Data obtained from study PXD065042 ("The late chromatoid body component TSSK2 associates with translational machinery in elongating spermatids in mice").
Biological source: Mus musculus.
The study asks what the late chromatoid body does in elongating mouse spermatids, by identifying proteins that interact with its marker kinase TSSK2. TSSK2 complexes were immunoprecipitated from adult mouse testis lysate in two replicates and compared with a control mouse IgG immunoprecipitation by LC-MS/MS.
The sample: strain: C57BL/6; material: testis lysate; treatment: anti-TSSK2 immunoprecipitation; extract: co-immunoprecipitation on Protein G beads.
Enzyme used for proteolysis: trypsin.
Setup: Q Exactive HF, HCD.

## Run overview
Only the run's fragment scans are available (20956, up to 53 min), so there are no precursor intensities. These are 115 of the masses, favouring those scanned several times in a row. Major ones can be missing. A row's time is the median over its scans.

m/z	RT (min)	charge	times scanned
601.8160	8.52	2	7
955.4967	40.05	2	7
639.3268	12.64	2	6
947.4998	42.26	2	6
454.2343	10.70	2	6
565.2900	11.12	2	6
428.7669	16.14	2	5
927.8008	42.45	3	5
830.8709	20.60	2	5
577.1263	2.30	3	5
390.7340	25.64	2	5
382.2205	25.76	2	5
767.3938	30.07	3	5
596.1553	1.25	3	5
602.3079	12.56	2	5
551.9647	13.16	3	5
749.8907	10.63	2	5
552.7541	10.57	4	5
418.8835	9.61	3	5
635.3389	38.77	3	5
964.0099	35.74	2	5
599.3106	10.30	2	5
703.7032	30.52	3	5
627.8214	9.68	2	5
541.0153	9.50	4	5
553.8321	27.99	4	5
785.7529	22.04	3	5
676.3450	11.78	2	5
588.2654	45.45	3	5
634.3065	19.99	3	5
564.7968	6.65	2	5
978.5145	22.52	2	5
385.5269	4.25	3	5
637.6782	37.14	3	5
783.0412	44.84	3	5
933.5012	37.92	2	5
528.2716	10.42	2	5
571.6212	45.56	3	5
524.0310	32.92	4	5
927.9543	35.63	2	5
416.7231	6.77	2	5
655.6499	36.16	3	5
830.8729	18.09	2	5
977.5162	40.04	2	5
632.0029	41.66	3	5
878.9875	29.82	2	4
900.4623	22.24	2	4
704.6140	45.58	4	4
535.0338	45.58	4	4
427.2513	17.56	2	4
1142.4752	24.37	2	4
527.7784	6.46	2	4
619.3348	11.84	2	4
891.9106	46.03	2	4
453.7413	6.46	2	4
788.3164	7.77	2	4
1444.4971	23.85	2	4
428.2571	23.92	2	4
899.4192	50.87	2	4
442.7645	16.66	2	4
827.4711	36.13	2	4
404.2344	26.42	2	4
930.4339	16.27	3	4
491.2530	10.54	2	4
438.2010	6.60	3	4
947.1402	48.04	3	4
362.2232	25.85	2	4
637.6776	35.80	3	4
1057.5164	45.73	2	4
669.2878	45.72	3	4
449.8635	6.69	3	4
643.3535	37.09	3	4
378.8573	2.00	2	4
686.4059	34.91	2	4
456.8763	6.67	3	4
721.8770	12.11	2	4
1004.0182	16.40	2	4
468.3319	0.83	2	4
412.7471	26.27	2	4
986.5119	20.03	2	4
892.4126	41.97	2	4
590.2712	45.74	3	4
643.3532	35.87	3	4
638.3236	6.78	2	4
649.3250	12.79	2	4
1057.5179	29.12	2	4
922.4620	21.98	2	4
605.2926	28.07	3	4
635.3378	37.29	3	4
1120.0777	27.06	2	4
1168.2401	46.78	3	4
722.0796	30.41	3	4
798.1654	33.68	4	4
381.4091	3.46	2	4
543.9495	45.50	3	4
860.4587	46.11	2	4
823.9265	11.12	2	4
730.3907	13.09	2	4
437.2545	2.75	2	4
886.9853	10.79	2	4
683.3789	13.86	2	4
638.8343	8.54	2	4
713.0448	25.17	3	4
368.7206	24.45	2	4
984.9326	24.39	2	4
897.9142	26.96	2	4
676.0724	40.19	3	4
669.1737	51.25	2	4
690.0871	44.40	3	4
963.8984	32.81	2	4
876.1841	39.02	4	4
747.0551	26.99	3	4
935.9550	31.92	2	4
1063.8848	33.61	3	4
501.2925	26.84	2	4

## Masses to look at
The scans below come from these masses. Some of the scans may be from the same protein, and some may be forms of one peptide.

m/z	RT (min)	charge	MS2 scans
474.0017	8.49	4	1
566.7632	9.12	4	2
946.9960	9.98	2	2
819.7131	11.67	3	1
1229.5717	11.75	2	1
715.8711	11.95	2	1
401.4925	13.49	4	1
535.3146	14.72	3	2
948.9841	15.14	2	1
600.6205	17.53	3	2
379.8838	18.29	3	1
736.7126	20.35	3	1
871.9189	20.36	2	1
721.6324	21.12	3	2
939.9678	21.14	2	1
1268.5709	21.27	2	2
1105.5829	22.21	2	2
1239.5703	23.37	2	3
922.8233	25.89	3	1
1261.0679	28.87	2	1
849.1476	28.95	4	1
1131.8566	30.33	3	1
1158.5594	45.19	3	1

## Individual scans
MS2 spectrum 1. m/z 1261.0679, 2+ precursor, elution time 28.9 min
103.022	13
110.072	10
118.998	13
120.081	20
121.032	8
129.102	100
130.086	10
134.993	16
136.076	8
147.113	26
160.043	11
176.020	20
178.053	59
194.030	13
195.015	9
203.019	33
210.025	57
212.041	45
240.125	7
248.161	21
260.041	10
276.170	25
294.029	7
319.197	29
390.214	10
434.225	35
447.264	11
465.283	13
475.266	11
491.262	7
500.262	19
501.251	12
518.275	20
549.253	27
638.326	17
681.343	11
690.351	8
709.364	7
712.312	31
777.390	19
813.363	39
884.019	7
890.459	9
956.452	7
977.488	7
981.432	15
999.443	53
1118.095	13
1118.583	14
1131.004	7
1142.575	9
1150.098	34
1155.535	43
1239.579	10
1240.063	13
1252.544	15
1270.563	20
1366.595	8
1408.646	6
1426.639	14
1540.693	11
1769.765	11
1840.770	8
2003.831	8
Call: [Carbamyl]-AFKQYANDNGVDGVWTYDDATK [moderate, 75%]; alternatively AFK[Carbamyl]QYANDNGVDGVWTYDDATK [very weak, 10%]
Too few site-determining ions to place the modification firmly.
Protein: Immunoglobulin G-binding protein G (spg, P06654, Streptococcus sp.), a common contaminant
Ion assignments for the leading candidate:
ion	m/z
imm. F	120.081
y1-H2O	129.102
y1-NH3	130.086
imm. Y	136.076
y1	147.113
y2	248.161
int. FK	276.170
y3	319.197
b3	390.214
y4	434.225
int. KQYA	491.262
b4-H2O	500.262
b4-NH3	501.251
b4	518.275
y5	549.253
b5	681.343
y6	712.312
y7	813.363
b8	981.432
y8	999.443
y10	1155.535
parent-NH3 2+	1252.544
y11	1270.563
b12	1366.595
y13-H2O	1408.646
y13	1426.639
y14	1540.693
y16	1769.765

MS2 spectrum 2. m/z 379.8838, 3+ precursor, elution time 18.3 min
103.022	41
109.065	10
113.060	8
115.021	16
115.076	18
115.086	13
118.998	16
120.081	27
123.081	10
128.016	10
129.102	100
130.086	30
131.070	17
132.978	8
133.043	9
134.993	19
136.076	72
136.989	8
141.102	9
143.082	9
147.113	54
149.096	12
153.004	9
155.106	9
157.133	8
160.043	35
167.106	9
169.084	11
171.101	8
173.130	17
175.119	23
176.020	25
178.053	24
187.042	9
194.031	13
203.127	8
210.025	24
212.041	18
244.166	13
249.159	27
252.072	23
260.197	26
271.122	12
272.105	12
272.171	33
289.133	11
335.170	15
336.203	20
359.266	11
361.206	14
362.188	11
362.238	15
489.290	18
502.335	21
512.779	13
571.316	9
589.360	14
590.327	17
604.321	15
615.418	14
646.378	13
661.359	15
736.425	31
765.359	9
Call: IC[Carbamidomethyl]KFTEVLK [very strong, 99%]
Protein: Large ribosomal subunit protein uL13 (Rpl13a, P19253)
Ion assignments:
ion	m/z
imm. F	120.081
y1-H2O	129.102
y1-NH3	130.086
imm. C(cam)	133.043
y1	147.113
y2	260.197
y3	359.266
y8 2+	512.779
y5	589.360
y6	736.425

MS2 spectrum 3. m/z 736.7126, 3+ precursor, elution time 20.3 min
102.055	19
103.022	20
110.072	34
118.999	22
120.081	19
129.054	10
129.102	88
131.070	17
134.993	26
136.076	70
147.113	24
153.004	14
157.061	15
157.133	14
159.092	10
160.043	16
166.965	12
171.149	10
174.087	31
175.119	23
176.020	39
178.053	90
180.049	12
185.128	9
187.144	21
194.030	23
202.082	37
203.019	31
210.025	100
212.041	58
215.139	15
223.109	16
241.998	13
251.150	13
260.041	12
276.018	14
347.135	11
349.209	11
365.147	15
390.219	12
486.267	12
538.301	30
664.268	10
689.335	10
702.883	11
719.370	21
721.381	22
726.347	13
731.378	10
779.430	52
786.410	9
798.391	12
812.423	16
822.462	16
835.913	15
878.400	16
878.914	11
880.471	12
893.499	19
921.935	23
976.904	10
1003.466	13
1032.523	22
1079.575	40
Call: FRGQAEDRQPVTVADYISR [weak, 60%]; alternatively another sequence or form [weak, 40%]
Protein: RNA-binding protein FXR1 (Fxr1, Q61584), if the peptide is right
Ion assignments:
ion	m/z
imm. E	102.055
imm. F	120.081
imm. Y	136.076
y1	175.119
y4	538.301
b6	689.335
y12 2+	702.883
b15 2+	835.913

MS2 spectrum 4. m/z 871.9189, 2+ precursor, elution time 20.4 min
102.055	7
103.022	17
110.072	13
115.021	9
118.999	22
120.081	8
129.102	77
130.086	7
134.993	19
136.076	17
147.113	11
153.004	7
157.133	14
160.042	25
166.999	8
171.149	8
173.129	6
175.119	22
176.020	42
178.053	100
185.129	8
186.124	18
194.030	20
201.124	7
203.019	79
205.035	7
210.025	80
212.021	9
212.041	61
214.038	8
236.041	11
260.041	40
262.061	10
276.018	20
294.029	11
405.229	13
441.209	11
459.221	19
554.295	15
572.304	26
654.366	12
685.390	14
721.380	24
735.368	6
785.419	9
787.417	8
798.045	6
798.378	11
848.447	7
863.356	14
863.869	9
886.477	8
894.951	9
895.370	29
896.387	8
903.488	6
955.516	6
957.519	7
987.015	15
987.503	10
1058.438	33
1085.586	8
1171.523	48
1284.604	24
Call: TGDGKILYSQCGDVMR [strong, 90%]
Protein: Myosin light polypeptide 6 (Myl6, Q60605)
Ion assignments:
ion	m/z
imm. Y	136.076
y1	175.119
y3	405.229
b5-H2O	441.209
b5	459.221
b6-H2O	554.295
b6	572.304
b7	685.390
y13 2+	735.368
b8	848.447
y8	895.370
y9	1058.438
y10	1171.523
y11	1284.604

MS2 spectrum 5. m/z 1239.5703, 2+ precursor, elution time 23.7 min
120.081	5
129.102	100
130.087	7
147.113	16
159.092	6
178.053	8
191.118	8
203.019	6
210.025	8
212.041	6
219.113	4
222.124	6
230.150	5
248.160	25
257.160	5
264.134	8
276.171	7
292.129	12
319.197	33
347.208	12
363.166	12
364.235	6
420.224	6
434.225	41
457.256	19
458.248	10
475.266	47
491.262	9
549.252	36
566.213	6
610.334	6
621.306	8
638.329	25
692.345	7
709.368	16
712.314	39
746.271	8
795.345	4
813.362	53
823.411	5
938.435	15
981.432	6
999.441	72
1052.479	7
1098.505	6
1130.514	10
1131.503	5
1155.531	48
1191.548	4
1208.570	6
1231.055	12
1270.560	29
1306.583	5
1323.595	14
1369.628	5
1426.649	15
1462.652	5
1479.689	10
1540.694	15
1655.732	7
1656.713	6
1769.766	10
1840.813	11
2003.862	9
Call: AFKQYANDNGVDGVWTYDDATK [very strong, 99%]
Protein: Immunoglobulin G-binding protein G (spg, P06654, Streptococcus sp.), a common contaminant
Ion assignments:
ion	m/z
imm. F	120.081
y1-H2O	129.102
y1-NH3	130.087
y1	147.113
imm. W	159.092
a2	191.118
b2	219.113
y2-H2O	230.150
y2	248.160
int. KQ	257.160
int. QY-CO	264.134
int. FK	276.171
int. QY	292.129
y3	319.197
b3	347.208
int. QYA	363.166
int. KQY	420.224
y4	434.225
b4-H2O	457.256
b4	475.266
int. KQYA	491.262
y5	549.252
a5	610.334
b5-NH3	621.306
b5	638.329
b6-NH3	692.345
b6	709.368
y6	712.314
y7-H2O	795.345
y7	813.362
b7	823.411
b8	938.435
y8-H2O	981.432
y8	999.441
b9	1052.479
y9	1098.505
y20 2+	1130.514
y10	1155.531
b11-NH3	1191.548
b11	1208.570
parent-NH3 2+	1231.055
y11	1270.560
b12	1323.595
y12	1369.628
y13	1426.649
b14-NH3	1462.652
b14	1479.689
y14	1540.694
y15	1655.732
y16	1769.766
y17	1840.813
y18	2003.862

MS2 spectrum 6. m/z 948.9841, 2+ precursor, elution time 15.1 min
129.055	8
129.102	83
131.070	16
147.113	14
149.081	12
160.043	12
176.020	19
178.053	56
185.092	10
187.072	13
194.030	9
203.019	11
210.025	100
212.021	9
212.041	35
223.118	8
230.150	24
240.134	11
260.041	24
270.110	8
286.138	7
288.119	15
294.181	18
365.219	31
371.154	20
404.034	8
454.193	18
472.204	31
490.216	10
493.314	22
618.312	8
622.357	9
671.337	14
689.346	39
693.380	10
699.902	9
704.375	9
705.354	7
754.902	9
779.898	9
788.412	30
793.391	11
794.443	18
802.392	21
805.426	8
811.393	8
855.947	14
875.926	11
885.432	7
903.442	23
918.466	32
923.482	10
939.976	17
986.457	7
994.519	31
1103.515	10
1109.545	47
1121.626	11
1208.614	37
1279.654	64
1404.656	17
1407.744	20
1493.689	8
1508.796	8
Call: GETTTKAVDAETAEKAFK [very strong, 99%]
Protein: Immunoglobulin G-binding protein G (spg, P06654, Streptococcus sp.), a common contaminant
Ion assignments:
ion	m/z
y1-H2O	129.102
y1	147.113
b2	187.072
int. TK	230.150
b3-H2O	270.110
int. AVD	286.138
b3	288.119
y2	294.181
y3	365.219
b4-H2O	371.154
b5-H2O	472.204
b5	490.216
y4	493.314
b6	618.312
y5	622.357
b7-H2O	671.337
b7	689.346
y13 2+	704.375
y14 2+	754.902
b8	788.412
b16-H2O 2+	793.391
y7	794.443
b16 2+	802.392
y15 2+	805.426
y16 2+	855.947
b17 2+	875.926
b9-H2O	885.432
b9	903.442
y8	923.482
parent-H2O 2+	939.976
y9	994.519
b11	1103.515
y10	1109.545
y11	1208.614
y12	1279.654
b14	1404.656
y13	1407.744
y14	1508.796

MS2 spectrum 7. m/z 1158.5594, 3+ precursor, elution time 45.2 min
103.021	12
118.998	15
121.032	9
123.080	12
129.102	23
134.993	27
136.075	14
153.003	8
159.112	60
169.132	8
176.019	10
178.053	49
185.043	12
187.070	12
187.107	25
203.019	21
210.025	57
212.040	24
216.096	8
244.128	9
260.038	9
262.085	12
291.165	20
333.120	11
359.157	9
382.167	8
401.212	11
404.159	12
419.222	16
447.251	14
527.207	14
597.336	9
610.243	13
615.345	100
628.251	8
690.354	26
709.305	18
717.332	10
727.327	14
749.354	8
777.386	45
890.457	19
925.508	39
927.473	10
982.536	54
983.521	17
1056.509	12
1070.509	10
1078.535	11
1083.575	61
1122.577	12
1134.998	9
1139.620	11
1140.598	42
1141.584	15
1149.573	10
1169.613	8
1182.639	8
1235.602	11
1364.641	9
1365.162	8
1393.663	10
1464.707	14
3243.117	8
Call: SVGDGETVEFDVVEGEKGAEAAN[Deamidated]VTGPGGVPVQGSK [moderate, 70%]; alternatively another sequence or form [very weak, 30%]
Protein: Y-box-binding protein 1 (Ybx1, P62960), if the peptide is right
Ion assignments:
ion	m/z
y1-H2O	129.102
a2	159.112
b2	187.107
b3	244.128
y3	291.165
b4	359.157
y4-H2O	401.212
y4	419.222
b6-H2O	527.207
y6-H2O	597.336
y6	615.345
b7-H2O	628.251
b8-H2O	727.327
y10	925.508
y11	982.536
y23 2+	1070.509
y12	1083.575
y13	1182.639
y28 2+	1365.162

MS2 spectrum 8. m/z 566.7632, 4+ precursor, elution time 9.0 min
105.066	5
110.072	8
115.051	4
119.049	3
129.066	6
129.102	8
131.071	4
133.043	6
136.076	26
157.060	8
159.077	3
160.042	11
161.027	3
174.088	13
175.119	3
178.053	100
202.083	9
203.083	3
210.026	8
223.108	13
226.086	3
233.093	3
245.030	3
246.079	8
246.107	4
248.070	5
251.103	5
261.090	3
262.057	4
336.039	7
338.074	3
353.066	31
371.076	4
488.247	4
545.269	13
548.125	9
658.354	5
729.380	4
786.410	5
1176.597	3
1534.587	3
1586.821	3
Call: NSRTSLASASNENYTFC[Carbamidomethyl]WR [weak, 45%]; alternatively another sequence or form [weak, 55%]
Protein: Transmembrane channel-like protein 3 (Tmc3, Q7TQ69), if the peptide is right
Ion assignments:
ion	m/z
imm. C(cam)	133.043
imm. Y	136.076
a2	174.088
y1	175.119
b2	202.083
b10 2+	488.247
b11 2+	545.269

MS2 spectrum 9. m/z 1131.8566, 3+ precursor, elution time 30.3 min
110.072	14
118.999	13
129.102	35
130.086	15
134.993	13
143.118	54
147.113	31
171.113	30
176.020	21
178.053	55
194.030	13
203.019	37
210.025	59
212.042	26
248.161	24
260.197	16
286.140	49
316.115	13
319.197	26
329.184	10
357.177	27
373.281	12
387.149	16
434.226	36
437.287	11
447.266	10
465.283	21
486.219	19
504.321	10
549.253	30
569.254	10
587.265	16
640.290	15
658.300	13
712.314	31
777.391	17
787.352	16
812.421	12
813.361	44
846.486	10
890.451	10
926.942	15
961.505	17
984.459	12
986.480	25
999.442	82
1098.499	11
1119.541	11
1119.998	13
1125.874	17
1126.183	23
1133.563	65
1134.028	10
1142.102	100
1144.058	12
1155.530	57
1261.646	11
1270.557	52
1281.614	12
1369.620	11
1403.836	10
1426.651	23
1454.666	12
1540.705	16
Compared with scan 5, the neutral mass is about 915.42 Da heavier. Recurring here: scan 5's y6, y7, y8, y9, y10, y11, y12 and y13.
Call: AVDAETAEKAFKQYANDN[Deamidated]GVDGVWTYDDATK [strong, 90%]
Protein: Immunoglobulin G-binding protein G (spg, P06654, Streptococcus sp.), a common contaminant
Ion assignments:
ion	m/z
y1-H2O	129.102
y1-NH3	130.086
a2	143.118
y1	147.113
b2	171.113
y2	248.161
b3	286.140
int. DAE	316.115
y3	319.197
a4	329.184
b4	357.177
int. DN[Deamidated]GV	387.149
y4	434.226
b5	486.219
y5	549.253
b6-H2O	569.254
b6	587.265
b7-H2O	640.290
b7	658.300
y6	712.314
b8	787.352
y7	813.361
b17 2+	926.942
b18 2+	984.459
b10	986.480
y8	999.442
y9	1098.499
b21 2+	1119.998
parent-NH3 3+	1126.183
b11	1133.563
y10	1155.530
b12	1261.646
y11	1270.557
y12	1369.620
y13	1426.651
y26 2+	1454.666

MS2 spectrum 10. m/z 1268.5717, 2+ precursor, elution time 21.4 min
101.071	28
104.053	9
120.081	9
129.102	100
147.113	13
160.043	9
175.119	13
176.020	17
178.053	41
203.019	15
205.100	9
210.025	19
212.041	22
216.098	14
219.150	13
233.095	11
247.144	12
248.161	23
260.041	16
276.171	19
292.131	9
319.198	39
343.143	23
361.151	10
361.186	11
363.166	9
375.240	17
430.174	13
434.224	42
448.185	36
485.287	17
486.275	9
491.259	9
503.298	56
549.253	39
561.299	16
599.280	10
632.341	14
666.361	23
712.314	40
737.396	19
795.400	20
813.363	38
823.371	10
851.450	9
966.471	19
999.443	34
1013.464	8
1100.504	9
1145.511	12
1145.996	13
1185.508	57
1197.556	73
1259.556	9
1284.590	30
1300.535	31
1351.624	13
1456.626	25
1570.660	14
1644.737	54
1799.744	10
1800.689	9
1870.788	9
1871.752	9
Call: VFKQYANDNGVDGEWTYDDATK [very strong, 99%]
Protein: Immunoglobulin G-binding protein G (spg, P06654, Streptococcus sp.), a common contaminant
Ion assignments:
ion	m/z
imm. Q	101.071
imm. F	120.081
y1-H2O	129.102
y1	147.113
a2	219.150
b2	247.144
y2	248.161
int. FK	276.171
int. QY	292.131
y3	319.198
int. QYA	363.166
b3	375.240
y4	434.224
b4-H2O	485.287
b4-NH3	486.275
int. KQYA	491.259
b4	503.298
y5	549.253
b5	666.361
y6	712.314
b6	737.396
y7	813.363
b7	851.450
b8	966.471
y8	999.443
y10	1185.508
parent-H2O 2+	1259.556
y11	1300.535
b12	1351.624
y13	1456.626
y14	1570.660
y16	1799.744
y17	1870.788

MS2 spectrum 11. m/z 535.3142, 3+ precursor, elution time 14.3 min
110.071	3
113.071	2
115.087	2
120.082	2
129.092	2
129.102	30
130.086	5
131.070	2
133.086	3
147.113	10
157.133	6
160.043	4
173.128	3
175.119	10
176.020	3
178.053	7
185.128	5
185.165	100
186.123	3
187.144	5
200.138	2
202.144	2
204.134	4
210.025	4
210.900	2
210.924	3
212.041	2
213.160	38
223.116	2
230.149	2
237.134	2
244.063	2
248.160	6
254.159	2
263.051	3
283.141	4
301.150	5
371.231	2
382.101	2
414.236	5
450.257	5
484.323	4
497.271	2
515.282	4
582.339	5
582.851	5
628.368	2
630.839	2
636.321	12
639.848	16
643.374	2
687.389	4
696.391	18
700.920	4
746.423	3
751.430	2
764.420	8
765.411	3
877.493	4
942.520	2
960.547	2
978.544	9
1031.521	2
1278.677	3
Call: LVIN[Deamidated]GKTLKGETTTK [very strong, 99%]
Protein: Immunoglobulin G-binding protein G (spg, P06654, Streptococcus sp.), a common contaminant
Ion assignments:
ion	m/z
y1-H2O	129.102
y1-NH3	130.086
y1	147.113
a2	185.165
int. GK	186.123
b2	213.160
y2-H2O	230.149
y2	248.160
int. N[Deamidated]GK	301.150
int. IN[Deamidated]GK	414.236
y4	450.257
y11 2+	582.339
b12 2+	628.368
y12-H2O 2+	630.839
y6	636.321
y12 2+	639.848
y13-H2O 2+	687.389
y13 2+	696.391
y7	764.420
y8	877.493
y9-H2O	960.547
y9	978.544
y12	1278.677

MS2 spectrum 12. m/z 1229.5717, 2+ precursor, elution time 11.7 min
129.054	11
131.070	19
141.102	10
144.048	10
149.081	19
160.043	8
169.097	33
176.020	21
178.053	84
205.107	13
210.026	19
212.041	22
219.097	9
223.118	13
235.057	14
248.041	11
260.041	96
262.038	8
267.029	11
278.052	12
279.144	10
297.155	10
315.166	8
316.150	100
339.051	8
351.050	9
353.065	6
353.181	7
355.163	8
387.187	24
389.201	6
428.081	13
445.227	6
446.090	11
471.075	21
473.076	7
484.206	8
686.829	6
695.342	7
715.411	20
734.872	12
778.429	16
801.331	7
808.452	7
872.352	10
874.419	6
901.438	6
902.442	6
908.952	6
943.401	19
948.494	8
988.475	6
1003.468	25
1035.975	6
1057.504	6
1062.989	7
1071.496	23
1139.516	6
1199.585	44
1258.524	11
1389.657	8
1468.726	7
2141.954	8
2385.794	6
Call: SKEGKEAGSEPVPEQESTEAAPAE with an M+1 precursor [strong, 90%]
Protein: Pre-mRNA 3'-end-processing factor FIP1 (Fip1l1, Q9D824)
Ion assignments:
ion	m/z
y2	219.097
int. KEG-H2O	297.155
int. KEG	315.166
y3	316.150
int. PEQ	355.163
y4	387.187
int. PEQE	484.206
b9	874.419
b10	1003.468
b20 2+	1035.975
b21-NH3 2+	1062.989
b21 2+	1071.496
b12	1199.585
y12	1258.524
b21	2141.954

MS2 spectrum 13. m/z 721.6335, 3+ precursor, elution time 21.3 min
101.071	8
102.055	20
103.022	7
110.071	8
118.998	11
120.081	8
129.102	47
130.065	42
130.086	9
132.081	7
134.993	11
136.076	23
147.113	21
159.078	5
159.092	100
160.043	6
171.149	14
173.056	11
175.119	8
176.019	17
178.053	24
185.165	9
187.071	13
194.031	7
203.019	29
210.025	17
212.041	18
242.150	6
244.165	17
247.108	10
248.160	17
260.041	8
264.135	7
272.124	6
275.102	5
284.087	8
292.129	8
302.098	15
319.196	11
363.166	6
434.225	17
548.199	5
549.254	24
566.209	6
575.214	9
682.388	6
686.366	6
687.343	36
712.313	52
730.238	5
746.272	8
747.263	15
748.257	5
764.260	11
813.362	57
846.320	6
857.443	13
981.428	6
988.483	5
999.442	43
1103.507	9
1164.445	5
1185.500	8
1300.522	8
Against scan 10, this peptide measures about 373.25 Da lighter. Shared peaks include scan 10's y3, y4, y5, y6, y7, y8, y10 and y11.
Call: QYANDN[Deamidated]GVDGEWTYDDATK [moderate, 80%]; alternatively QYAN[Deamidated]DNGVDGEWTYDDATK [very weak, 15%]
Too few site-determining ions to place the modification firmly.
Protein: Immunoglobulin G-binding protein G (spg, P06654, Streptococcus sp.), a common contaminant
Ion assignments for the leading candidate:
ion	m/z
a1	101.071
imm. E	102.055
y1-H2O	129.102
y1-NH3	130.086
imm. Y	136.076
y1	147.113
int. GE-CO	159.078
imm. W	159.092
int. N[Deamidated]G	173.056
int. GE	187.071
y2	248.160
a2	264.135
int. N[Deamidated]GV	272.124
b2-NH3	275.102
int. DGE-H2O	284.087
b2	292.129
int. DGE	302.098
y3	319.196
b3	363.166
y4	434.225
y5	549.254
b5-NH3	575.214
y6	712.313
b7-H2O	746.272
b7-NH3	747.263
y7	813.362
b8-NH3	846.320
y8-H2O	981.428
y8	999.442
b11	1164.445
y10	1185.500
y11	1300.522

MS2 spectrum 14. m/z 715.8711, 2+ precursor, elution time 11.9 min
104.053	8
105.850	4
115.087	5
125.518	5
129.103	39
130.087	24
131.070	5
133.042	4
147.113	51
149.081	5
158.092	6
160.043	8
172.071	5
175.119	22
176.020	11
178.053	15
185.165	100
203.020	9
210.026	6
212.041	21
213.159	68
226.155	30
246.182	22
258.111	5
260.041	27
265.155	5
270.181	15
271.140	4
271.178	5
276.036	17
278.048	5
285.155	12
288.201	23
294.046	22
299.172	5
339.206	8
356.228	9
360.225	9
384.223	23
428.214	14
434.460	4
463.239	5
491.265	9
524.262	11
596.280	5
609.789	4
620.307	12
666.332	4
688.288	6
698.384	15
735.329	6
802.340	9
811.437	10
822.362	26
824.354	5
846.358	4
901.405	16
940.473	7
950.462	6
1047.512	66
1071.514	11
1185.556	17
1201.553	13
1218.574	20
Call: VLGNPKSDEMNVK [very strong, 99%]
Protein: Myosin light polypeptide 6 (Myl6, Q60605)
Ion assignments:
ion	m/z
imm. M	104.053
y1-H2O	129.103
y1-NH3	130.087
y1	147.113
int. GN	172.071
a2	185.165
b2	213.159
int. PK	226.155
y2	246.182
b3	270.181
int. LGN	285.155
a4	356.228
y3	360.225
b4	384.223
int. PKSD	428.214
y4	491.265
y9 2+	524.262
y11 2+	609.789
y5	620.307
y12 2+	666.332
y6	735.329
b8	811.437
y7	822.362
b9	940.473
y8	950.462
y9	1047.512
b10	1071.514
b11	1185.556
y11-NH3	1201.553
y11	1218.574

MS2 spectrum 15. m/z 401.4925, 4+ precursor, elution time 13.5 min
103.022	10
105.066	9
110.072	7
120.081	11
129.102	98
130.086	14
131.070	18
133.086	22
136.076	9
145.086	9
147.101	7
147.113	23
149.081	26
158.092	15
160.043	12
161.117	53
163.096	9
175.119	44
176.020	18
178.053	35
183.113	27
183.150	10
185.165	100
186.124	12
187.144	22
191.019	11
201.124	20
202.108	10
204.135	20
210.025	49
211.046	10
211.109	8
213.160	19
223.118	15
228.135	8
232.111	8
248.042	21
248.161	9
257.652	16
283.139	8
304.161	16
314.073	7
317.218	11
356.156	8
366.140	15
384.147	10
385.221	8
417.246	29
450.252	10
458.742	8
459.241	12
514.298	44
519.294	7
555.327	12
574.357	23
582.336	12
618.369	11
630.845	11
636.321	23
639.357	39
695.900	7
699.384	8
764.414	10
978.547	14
Relative to scan 11, the neutral mass is about 0.98 Da lighter. Recurring here: scan 11's b2, y1, y2, y4, y6, y7, y9 and y11 2+. Shifted by that mass, divided by the ion's charge: that scan's y12 2+ to 639.357, y13 2+ to 695.900.
Call: LVINGKTLKGETTTK [very strong, 99%]
Protein: Immunoglobulin G-binding protein G (spg, P06654, Streptococcus sp.), a common contaminant
Ion assignments:
ion	m/z
y1-H2O	129.102
y1-NH3	130.086
y1	147.113
a2	185.165
b2	213.160
y2	248.161
y4	450.252
y11 2+	582.336
y12-NH3 2+	630.845
y6	636.321
y12 2+	639.357
y13 2+	695.900
y7	764.414
y9	978.547

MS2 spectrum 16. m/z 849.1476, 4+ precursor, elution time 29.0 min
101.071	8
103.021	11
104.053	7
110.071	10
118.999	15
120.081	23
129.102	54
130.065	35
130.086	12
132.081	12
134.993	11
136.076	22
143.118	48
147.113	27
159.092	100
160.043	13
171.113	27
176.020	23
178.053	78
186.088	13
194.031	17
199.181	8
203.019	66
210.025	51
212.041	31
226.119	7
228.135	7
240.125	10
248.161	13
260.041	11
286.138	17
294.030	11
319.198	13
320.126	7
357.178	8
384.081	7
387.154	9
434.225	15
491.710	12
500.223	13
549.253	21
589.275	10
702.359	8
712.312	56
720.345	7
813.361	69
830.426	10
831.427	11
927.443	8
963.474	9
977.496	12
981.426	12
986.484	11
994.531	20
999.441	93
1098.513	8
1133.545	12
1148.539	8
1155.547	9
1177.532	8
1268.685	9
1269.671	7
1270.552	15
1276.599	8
Call: AVDAETAEKAFKQYANDNGVDGVWTYDDATK with an M+1 precursor [moderate, 65%]; alternatively AVDAETAEKAFKQYANDN[Deamidated]GVDGVWTYDDATK [very weak, 15%]; alternatively AVDAETAEKAFKQYAN[Deamidated]DNGVDGVWTYDDATK [very weak, 5%]; alternatively another sequence or form [very weak, 15%]
Protein: Immunoglobulin G-binding protein G (spg, P06654, Streptococcus sp.), a common contaminant
Ion assignments for the leading candidate:
ion	m/z
imm. Q	101.071
imm. F	120.081
y1-H2O	129.102
y1-NH3	130.086
imm. Y	136.076
a2	143.118
y1	147.113
imm. W	159.092
b2	171.113
int. AN	186.088
y2	248.161
b3	286.138
y3	319.198
b4	357.178
y4	434.225
y8-NH3 2+	491.710
y8 2+	500.223
y5	549.253
y6	712.312
y7	813.361
y8-H2O	981.426
b10	986.484
y8	999.441
y9	1098.513
b11	1133.545
y10	1155.547
y11	1270.552

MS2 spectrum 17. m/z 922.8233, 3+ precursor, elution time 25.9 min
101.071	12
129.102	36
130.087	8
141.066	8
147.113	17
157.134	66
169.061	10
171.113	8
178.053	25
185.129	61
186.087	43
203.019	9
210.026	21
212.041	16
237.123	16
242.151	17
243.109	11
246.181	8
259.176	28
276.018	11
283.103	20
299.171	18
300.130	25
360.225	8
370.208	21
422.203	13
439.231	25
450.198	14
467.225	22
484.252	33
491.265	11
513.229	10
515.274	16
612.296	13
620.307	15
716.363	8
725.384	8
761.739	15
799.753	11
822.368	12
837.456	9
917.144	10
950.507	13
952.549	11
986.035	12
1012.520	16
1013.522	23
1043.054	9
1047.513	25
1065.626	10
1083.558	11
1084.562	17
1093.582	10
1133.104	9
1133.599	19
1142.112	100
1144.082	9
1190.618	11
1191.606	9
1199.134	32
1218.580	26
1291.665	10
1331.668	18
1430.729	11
Relative to scan 14, this peptide measures about 1335.72 Da heavier. Shared peaks include scan 14's y1, y2, y3, y4, y5, y7, y9 and y11.
Call: ALGQNPTNAEVLKVLGNPKSDEMNVK [very strong, 99%]
Protein: Myosin light polypeptide 6 (Myl6, Q60605)
Ion assignments:
ion	m/z
imm. Q	101.071
y1-H2O	129.102
y1-NH3	130.087
y1	147.113
a2	157.134
int. LG	171.113
b2	185.129
int. GQ	186.087
b3	242.151
int. QN	243.109
y2	246.181
int. LGQ	299.171
int. GQN	300.130
y3	360.225
b4	370.208
b5-NH3	467.225
b5	484.252
y4	491.265
int. PTNAE	513.229
int. PTNAEV	612.296
y5	620.307
y7	822.368
parent-NH3 3+	917.144
y17 2+	950.507
y18 2+	986.035
y19 2+	1043.054
y9	1047.513
y20 2+	1093.582
y21-H2O 2+	1133.104
y21-NH3 2+	1133.599
y21 2+	1142.112
b12-H2O	1190.618
b12-NH3	1191.606
y22 2+	1199.134
y11	1218.580
y24 2+	1291.665
y12	1331.668
y13	1430.729

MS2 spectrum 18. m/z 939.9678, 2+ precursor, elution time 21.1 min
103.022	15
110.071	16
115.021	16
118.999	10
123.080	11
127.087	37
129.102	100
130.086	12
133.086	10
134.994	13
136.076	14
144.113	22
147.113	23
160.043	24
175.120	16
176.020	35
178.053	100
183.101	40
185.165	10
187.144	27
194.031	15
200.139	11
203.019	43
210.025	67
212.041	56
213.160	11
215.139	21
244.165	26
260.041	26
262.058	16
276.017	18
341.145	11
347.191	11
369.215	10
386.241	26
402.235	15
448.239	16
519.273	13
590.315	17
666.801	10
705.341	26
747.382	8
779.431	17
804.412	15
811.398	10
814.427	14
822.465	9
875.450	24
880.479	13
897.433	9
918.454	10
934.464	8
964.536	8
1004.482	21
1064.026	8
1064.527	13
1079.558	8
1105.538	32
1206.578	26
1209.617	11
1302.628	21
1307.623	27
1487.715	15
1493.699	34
Call: TLK[Carbamyl]GETTTEAVDAATAEK [weak, 55%]; alternatively [Carbamyl]-TLKGETTTEAVDAATAEK [very weak, 30%]
Too few site-determining ions to place the modification firmly.
Protein: Immunoglobulin G-binding protein G (spg, P06654, Streptococcus sp.), a common contaminant
Ion assignments for the leading candidate:
ion	m/z
y1-H2O	129.102
y1-NH3	130.086
y1	147.113
a2	187.144
b2	215.139
y3	347.191
b3-NH3	369.215
b3	386.241
y4	448.239
y5	519.273
y6	590.315
y7	705.341
y8	804.412
b8	875.450
b9	1004.482
y11	1105.538
y12	1206.578
y13	1307.623
y15	1493.699

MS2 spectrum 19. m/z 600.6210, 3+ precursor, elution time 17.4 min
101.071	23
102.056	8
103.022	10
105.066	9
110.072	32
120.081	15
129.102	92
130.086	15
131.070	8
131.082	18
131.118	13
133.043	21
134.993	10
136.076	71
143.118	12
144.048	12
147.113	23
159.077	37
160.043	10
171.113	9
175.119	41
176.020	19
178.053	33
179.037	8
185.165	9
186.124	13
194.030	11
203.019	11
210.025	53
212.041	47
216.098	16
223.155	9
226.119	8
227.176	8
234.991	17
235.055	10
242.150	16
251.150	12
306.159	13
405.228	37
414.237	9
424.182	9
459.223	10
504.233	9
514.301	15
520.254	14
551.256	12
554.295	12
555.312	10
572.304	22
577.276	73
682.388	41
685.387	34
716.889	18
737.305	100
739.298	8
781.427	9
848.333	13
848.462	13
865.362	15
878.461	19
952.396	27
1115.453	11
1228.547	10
Compared with scan 4, this peptide measures about 57.02 Da heavier. Shared peaks include that scan's b5, b6, b7, y1 and y3. Moved by the same mass: that scan's y8 to 952.396, y9 to 1115.453, y10 to 1228.547.
Call: TGDGKILYSQC[Carbamidomethyl]GDVMR [very strong, 99%]
Protein: Myosin light polypeptide 6 (Myl6, Q60605)
Ion assignments:
ion	m/z
imm. Q	101.071
a2	131.082
imm. C(cam)	133.043
imm. Y	136.076
b2	159.077
y1	175.119
int. GK	186.124
int. SQ	216.098
int. IL	227.176
y2	306.159
y3	405.228
int. DGKI	414.237
y7-H2O 2+	424.182
b5	459.223
y4	520.254
b6-H2O	554.295
b6	572.304
y5	577.276
b7	685.387
y6	737.305
y7-NH3	848.333
y7	865.362
y8	952.396
y9	1115.453
y10	1228.547

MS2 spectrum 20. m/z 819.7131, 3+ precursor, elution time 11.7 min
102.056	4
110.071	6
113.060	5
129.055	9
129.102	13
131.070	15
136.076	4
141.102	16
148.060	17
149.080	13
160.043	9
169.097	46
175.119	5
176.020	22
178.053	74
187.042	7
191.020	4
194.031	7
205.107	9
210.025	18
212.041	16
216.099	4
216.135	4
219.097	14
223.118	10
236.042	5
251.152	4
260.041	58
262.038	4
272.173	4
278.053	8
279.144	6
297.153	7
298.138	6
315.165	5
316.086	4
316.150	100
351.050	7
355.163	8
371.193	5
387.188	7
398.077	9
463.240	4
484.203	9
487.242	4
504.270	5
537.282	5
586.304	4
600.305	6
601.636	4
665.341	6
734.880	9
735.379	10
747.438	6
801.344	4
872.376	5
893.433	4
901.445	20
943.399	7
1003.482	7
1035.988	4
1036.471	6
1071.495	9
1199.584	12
Call: SKEGKEAGSEPVPEQESTEAAPAE [strong, 90%]
Protein: Pre-mRNA 3'-end-processing factor FIP1 (Fip1l1, Q9D824)
Ion assignments:
ion	m/z
imm. E	102.056
y1	148.060
int. AGS	216.099
b2	216.135
y2	219.097
y3-H2O	298.138
int. KEG	315.165
y3	316.150
int. PEQ	355.163
y4	387.188
int. PEQE	484.203
b12 2+	600.305
b20 2+	1035.988
b21 2+	1071.495
b12	1199.584

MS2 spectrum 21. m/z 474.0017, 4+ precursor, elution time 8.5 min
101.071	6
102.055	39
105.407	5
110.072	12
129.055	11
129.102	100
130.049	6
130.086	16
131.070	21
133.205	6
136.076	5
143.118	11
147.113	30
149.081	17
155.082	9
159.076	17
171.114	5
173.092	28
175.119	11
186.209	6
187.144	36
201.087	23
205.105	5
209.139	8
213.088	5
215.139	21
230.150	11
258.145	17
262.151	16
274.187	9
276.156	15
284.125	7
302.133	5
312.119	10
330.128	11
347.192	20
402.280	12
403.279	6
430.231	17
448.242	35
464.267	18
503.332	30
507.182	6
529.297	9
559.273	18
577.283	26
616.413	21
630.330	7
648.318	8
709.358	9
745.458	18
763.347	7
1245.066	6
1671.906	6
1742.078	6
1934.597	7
Call: TLKGETTTKAVDAETAEK [very strong, 99%]
Protein: Immunoglobulin G-binding protein G (spg, P06654, Streptococcus sp.), a common contaminant
Ion assignments:
ion	m/z
imm. E	102.055
y1-H2O	129.102
y1-NH3	130.086
y1	147.113
a2	187.144
b2	215.139
y2-H2O	258.145
y2	276.156
int. AET-H2O	284.125
int. AET	302.133
y3	347.192
y4-H2O	430.231
y4	448.242
b5	529.297
y5-H2O	559.273
y5	577.283
y6	648.318
y7	763.347
Probable co-eluting peptide: EAELTKVR (2+), giving y1 175.119, b2 201.087, y2 274.187, b3 330.128, y3 402.280, y4 503.332, y5 616.413, y6 745.458

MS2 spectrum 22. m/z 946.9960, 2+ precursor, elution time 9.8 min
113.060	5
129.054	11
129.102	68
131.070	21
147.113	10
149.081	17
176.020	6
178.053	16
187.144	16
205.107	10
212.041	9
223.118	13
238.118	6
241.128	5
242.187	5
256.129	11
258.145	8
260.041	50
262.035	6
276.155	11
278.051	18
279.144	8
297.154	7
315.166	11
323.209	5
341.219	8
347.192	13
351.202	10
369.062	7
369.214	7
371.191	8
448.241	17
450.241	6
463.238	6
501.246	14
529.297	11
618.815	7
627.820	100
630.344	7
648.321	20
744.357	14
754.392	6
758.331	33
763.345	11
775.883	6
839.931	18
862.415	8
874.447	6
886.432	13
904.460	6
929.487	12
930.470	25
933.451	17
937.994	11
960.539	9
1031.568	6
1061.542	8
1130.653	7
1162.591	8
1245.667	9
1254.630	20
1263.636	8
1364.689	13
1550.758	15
The same neutral mass as scan 21, at another charge. Shared peaks include scan 21's b5, y1, y2, y3, y4, y6 and y7.
Call: TLKGETTTKAVDAETAEK [very strong, 99%]
Protein: Immunoglobulin G-binding protein G (spg, P06654, Streptococcus sp.), a common contaminant
Ion assignments:
ion	m/z
y1-H2O	129.102
y1	147.113
a2	187.144
y2-H2O	258.145
y2	276.155
int. KGE-H2O	297.154
int. KGE	315.166
y3	347.192
y4	448.241
b5	529.297
b6	630.344
y6	648.321
y7	763.345
y15 2+	775.883
y16 2+	839.931
y8	862.415
y9	933.451
parent-H2O 2+	937.994
b9	960.539
b10	1031.568
y10	1061.542
b11	1130.653
y11	1162.591
b12	1245.667
y12	1263.636
y13	1364.689
y15	1550.758

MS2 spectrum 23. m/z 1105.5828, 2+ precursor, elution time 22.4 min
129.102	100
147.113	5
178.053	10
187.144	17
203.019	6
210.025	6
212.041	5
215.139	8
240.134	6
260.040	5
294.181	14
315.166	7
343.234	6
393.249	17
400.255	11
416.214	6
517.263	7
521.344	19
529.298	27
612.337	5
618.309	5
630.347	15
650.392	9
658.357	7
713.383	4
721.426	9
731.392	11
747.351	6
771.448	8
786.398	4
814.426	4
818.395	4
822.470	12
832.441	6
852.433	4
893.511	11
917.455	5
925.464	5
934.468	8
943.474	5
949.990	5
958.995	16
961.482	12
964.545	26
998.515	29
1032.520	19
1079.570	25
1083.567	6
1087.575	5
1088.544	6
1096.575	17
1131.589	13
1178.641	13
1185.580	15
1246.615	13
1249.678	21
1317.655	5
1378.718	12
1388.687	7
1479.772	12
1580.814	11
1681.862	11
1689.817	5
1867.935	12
Call: TLKGETTTEAVDAATAEKVFK [very strong, 99%]
Protein: Immunoglobulin G-binding protein G (spg, P06654, Streptococcus sp.), a common contaminant
Ion assignments:
ion	m/z
y1-H2O	129.102
y1	147.113
a2	187.144
b2	215.139
y2	294.181
int. KGE	315.166
b3	343.234
y3	393.249
b4	400.255
int. KGET	416.214
y4	521.344
b5	529.298
b6-H2O	612.337
b6	630.347
y5	650.392
b7-H2O	713.383
y6	721.426
b7	731.392
b8-H2O	814.426
y7	822.470
b8	832.441
y8	893.511
y18-H2O 2+	925.464
y18 2+	934.468
b9-H2O	943.474
b19-H2O 2+	949.990
b19 2+	958.995
b9	961.482
y9	964.545
y19 2+	998.515
b10	1032.520
y10	1079.570
parent-H2O 2+	1096.575
b11	1131.589
y11	1178.641
b12	1246.615
y12	1249.678
b13	1317.655
y13	1378.718
b14	1388.687
y14	1479.772
y15	1580.814
y16	1681.862
b17	1689.817
y18	1867.935

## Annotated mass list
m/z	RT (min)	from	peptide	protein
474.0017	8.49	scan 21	TLKGETTTKAVDAETAEK	spg of Streptococcus sp., a contaminant
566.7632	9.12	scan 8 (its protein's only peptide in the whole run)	NSRTSLASASNENYTFC[Carbamidomethyl]WR (only a guess)	Tmc3, if the peptide is right (rests on one peptide)
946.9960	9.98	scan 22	TLKGETTTKAVDAETAEK	spg of Streptococcus sp., a contaminant
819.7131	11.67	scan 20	SKEGKEAGSEPVPEQESTEAAPAE	Fip1l1
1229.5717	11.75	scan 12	SKEGKEAGSEPVPEQESTEAAPAE with an M+1 precursor	Fip1l1
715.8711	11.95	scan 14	VLGNPKSDEMNVK	Myl6
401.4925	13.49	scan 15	LVINGKTLKGETTTK	spg of Streptococcus sp., a contaminant
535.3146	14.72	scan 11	LVIN[Deamidated]GKTLKGETTTK	spg of Streptococcus sp., a contaminant
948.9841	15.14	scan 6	GETTTKAVDAETAEKAFK	spg of Streptococcus sp., a contaminant
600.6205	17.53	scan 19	TGDGKILYSQC[Carbamidomethyl]GDVMR	Myl6
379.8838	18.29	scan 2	IC[Carbamidomethyl]KFTEVLK	Rpl13a
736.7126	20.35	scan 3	FRGQAEDRQPVTVADYISR (uncertain)	Fxr1, if the peptide is right
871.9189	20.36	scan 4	TGDGKILYSQCGDVMR	Myl6
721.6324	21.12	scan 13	QYANDN[Deamidated]GVDGEWTYDDATK (site uncertain)	spg of Streptococcus sp., a contaminant
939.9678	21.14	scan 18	TLK[Carbamyl]GETTTEAVDAATAEK (site uncertain)	spg of Streptococcus sp., a contaminant
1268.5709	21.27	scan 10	VFKQYANDNGVDGEWTYDDATK	spg of Streptococcus sp., a contaminant
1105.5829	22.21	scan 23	TLKGETTTEAVDAATAEKVFK	spg of Streptococcus sp., a contaminant
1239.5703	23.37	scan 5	AFKQYANDNGVDGVWTYDDATK	spg of Streptococcus sp., a contaminant
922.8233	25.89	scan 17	ALGQNPTNAEVLKVLGNPKSDEMNVK	Myl6
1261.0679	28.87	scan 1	[Carbamyl]-AFKQYANDNGVDGVWTYDDATK (site uncertain)	spg of Streptococcus sp., a contaminant
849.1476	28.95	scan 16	AVDAETAEKAFKQYANDNGVDGVWTYDDATK with an M+1 precursor (modification uncertain)	spg of Streptococcus sp., a contaminant
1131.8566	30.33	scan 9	AVDAETAEKAFKQYANDN[Deamidated]GVDGVWTYDDATK	spg of Streptococcus sp., a contaminant
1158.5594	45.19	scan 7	SVGDGETVEFDVVEGEKGAEAAN[Deamidated]VTGPGGVPVQGSK (uncertain)	Ybx1, if the peptide is right

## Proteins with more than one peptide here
- Scans 1, 5, 6, 9, 10, 11, 13, 15, 16, 18, 21, 22 and 23: 9 peptides of Immunoglobulin G-binding protein G (spg, P06654, Streptococcus sp.), a common contaminant. These scans cover residues 237-276 and 301-346 of its 448 residues.
- Scans 4, 14, 17 and 19: 3 peptides of Myosin light polypeptide 6 (Myl6, Q60605). These scans cover residues 22-63 of its 151 residues.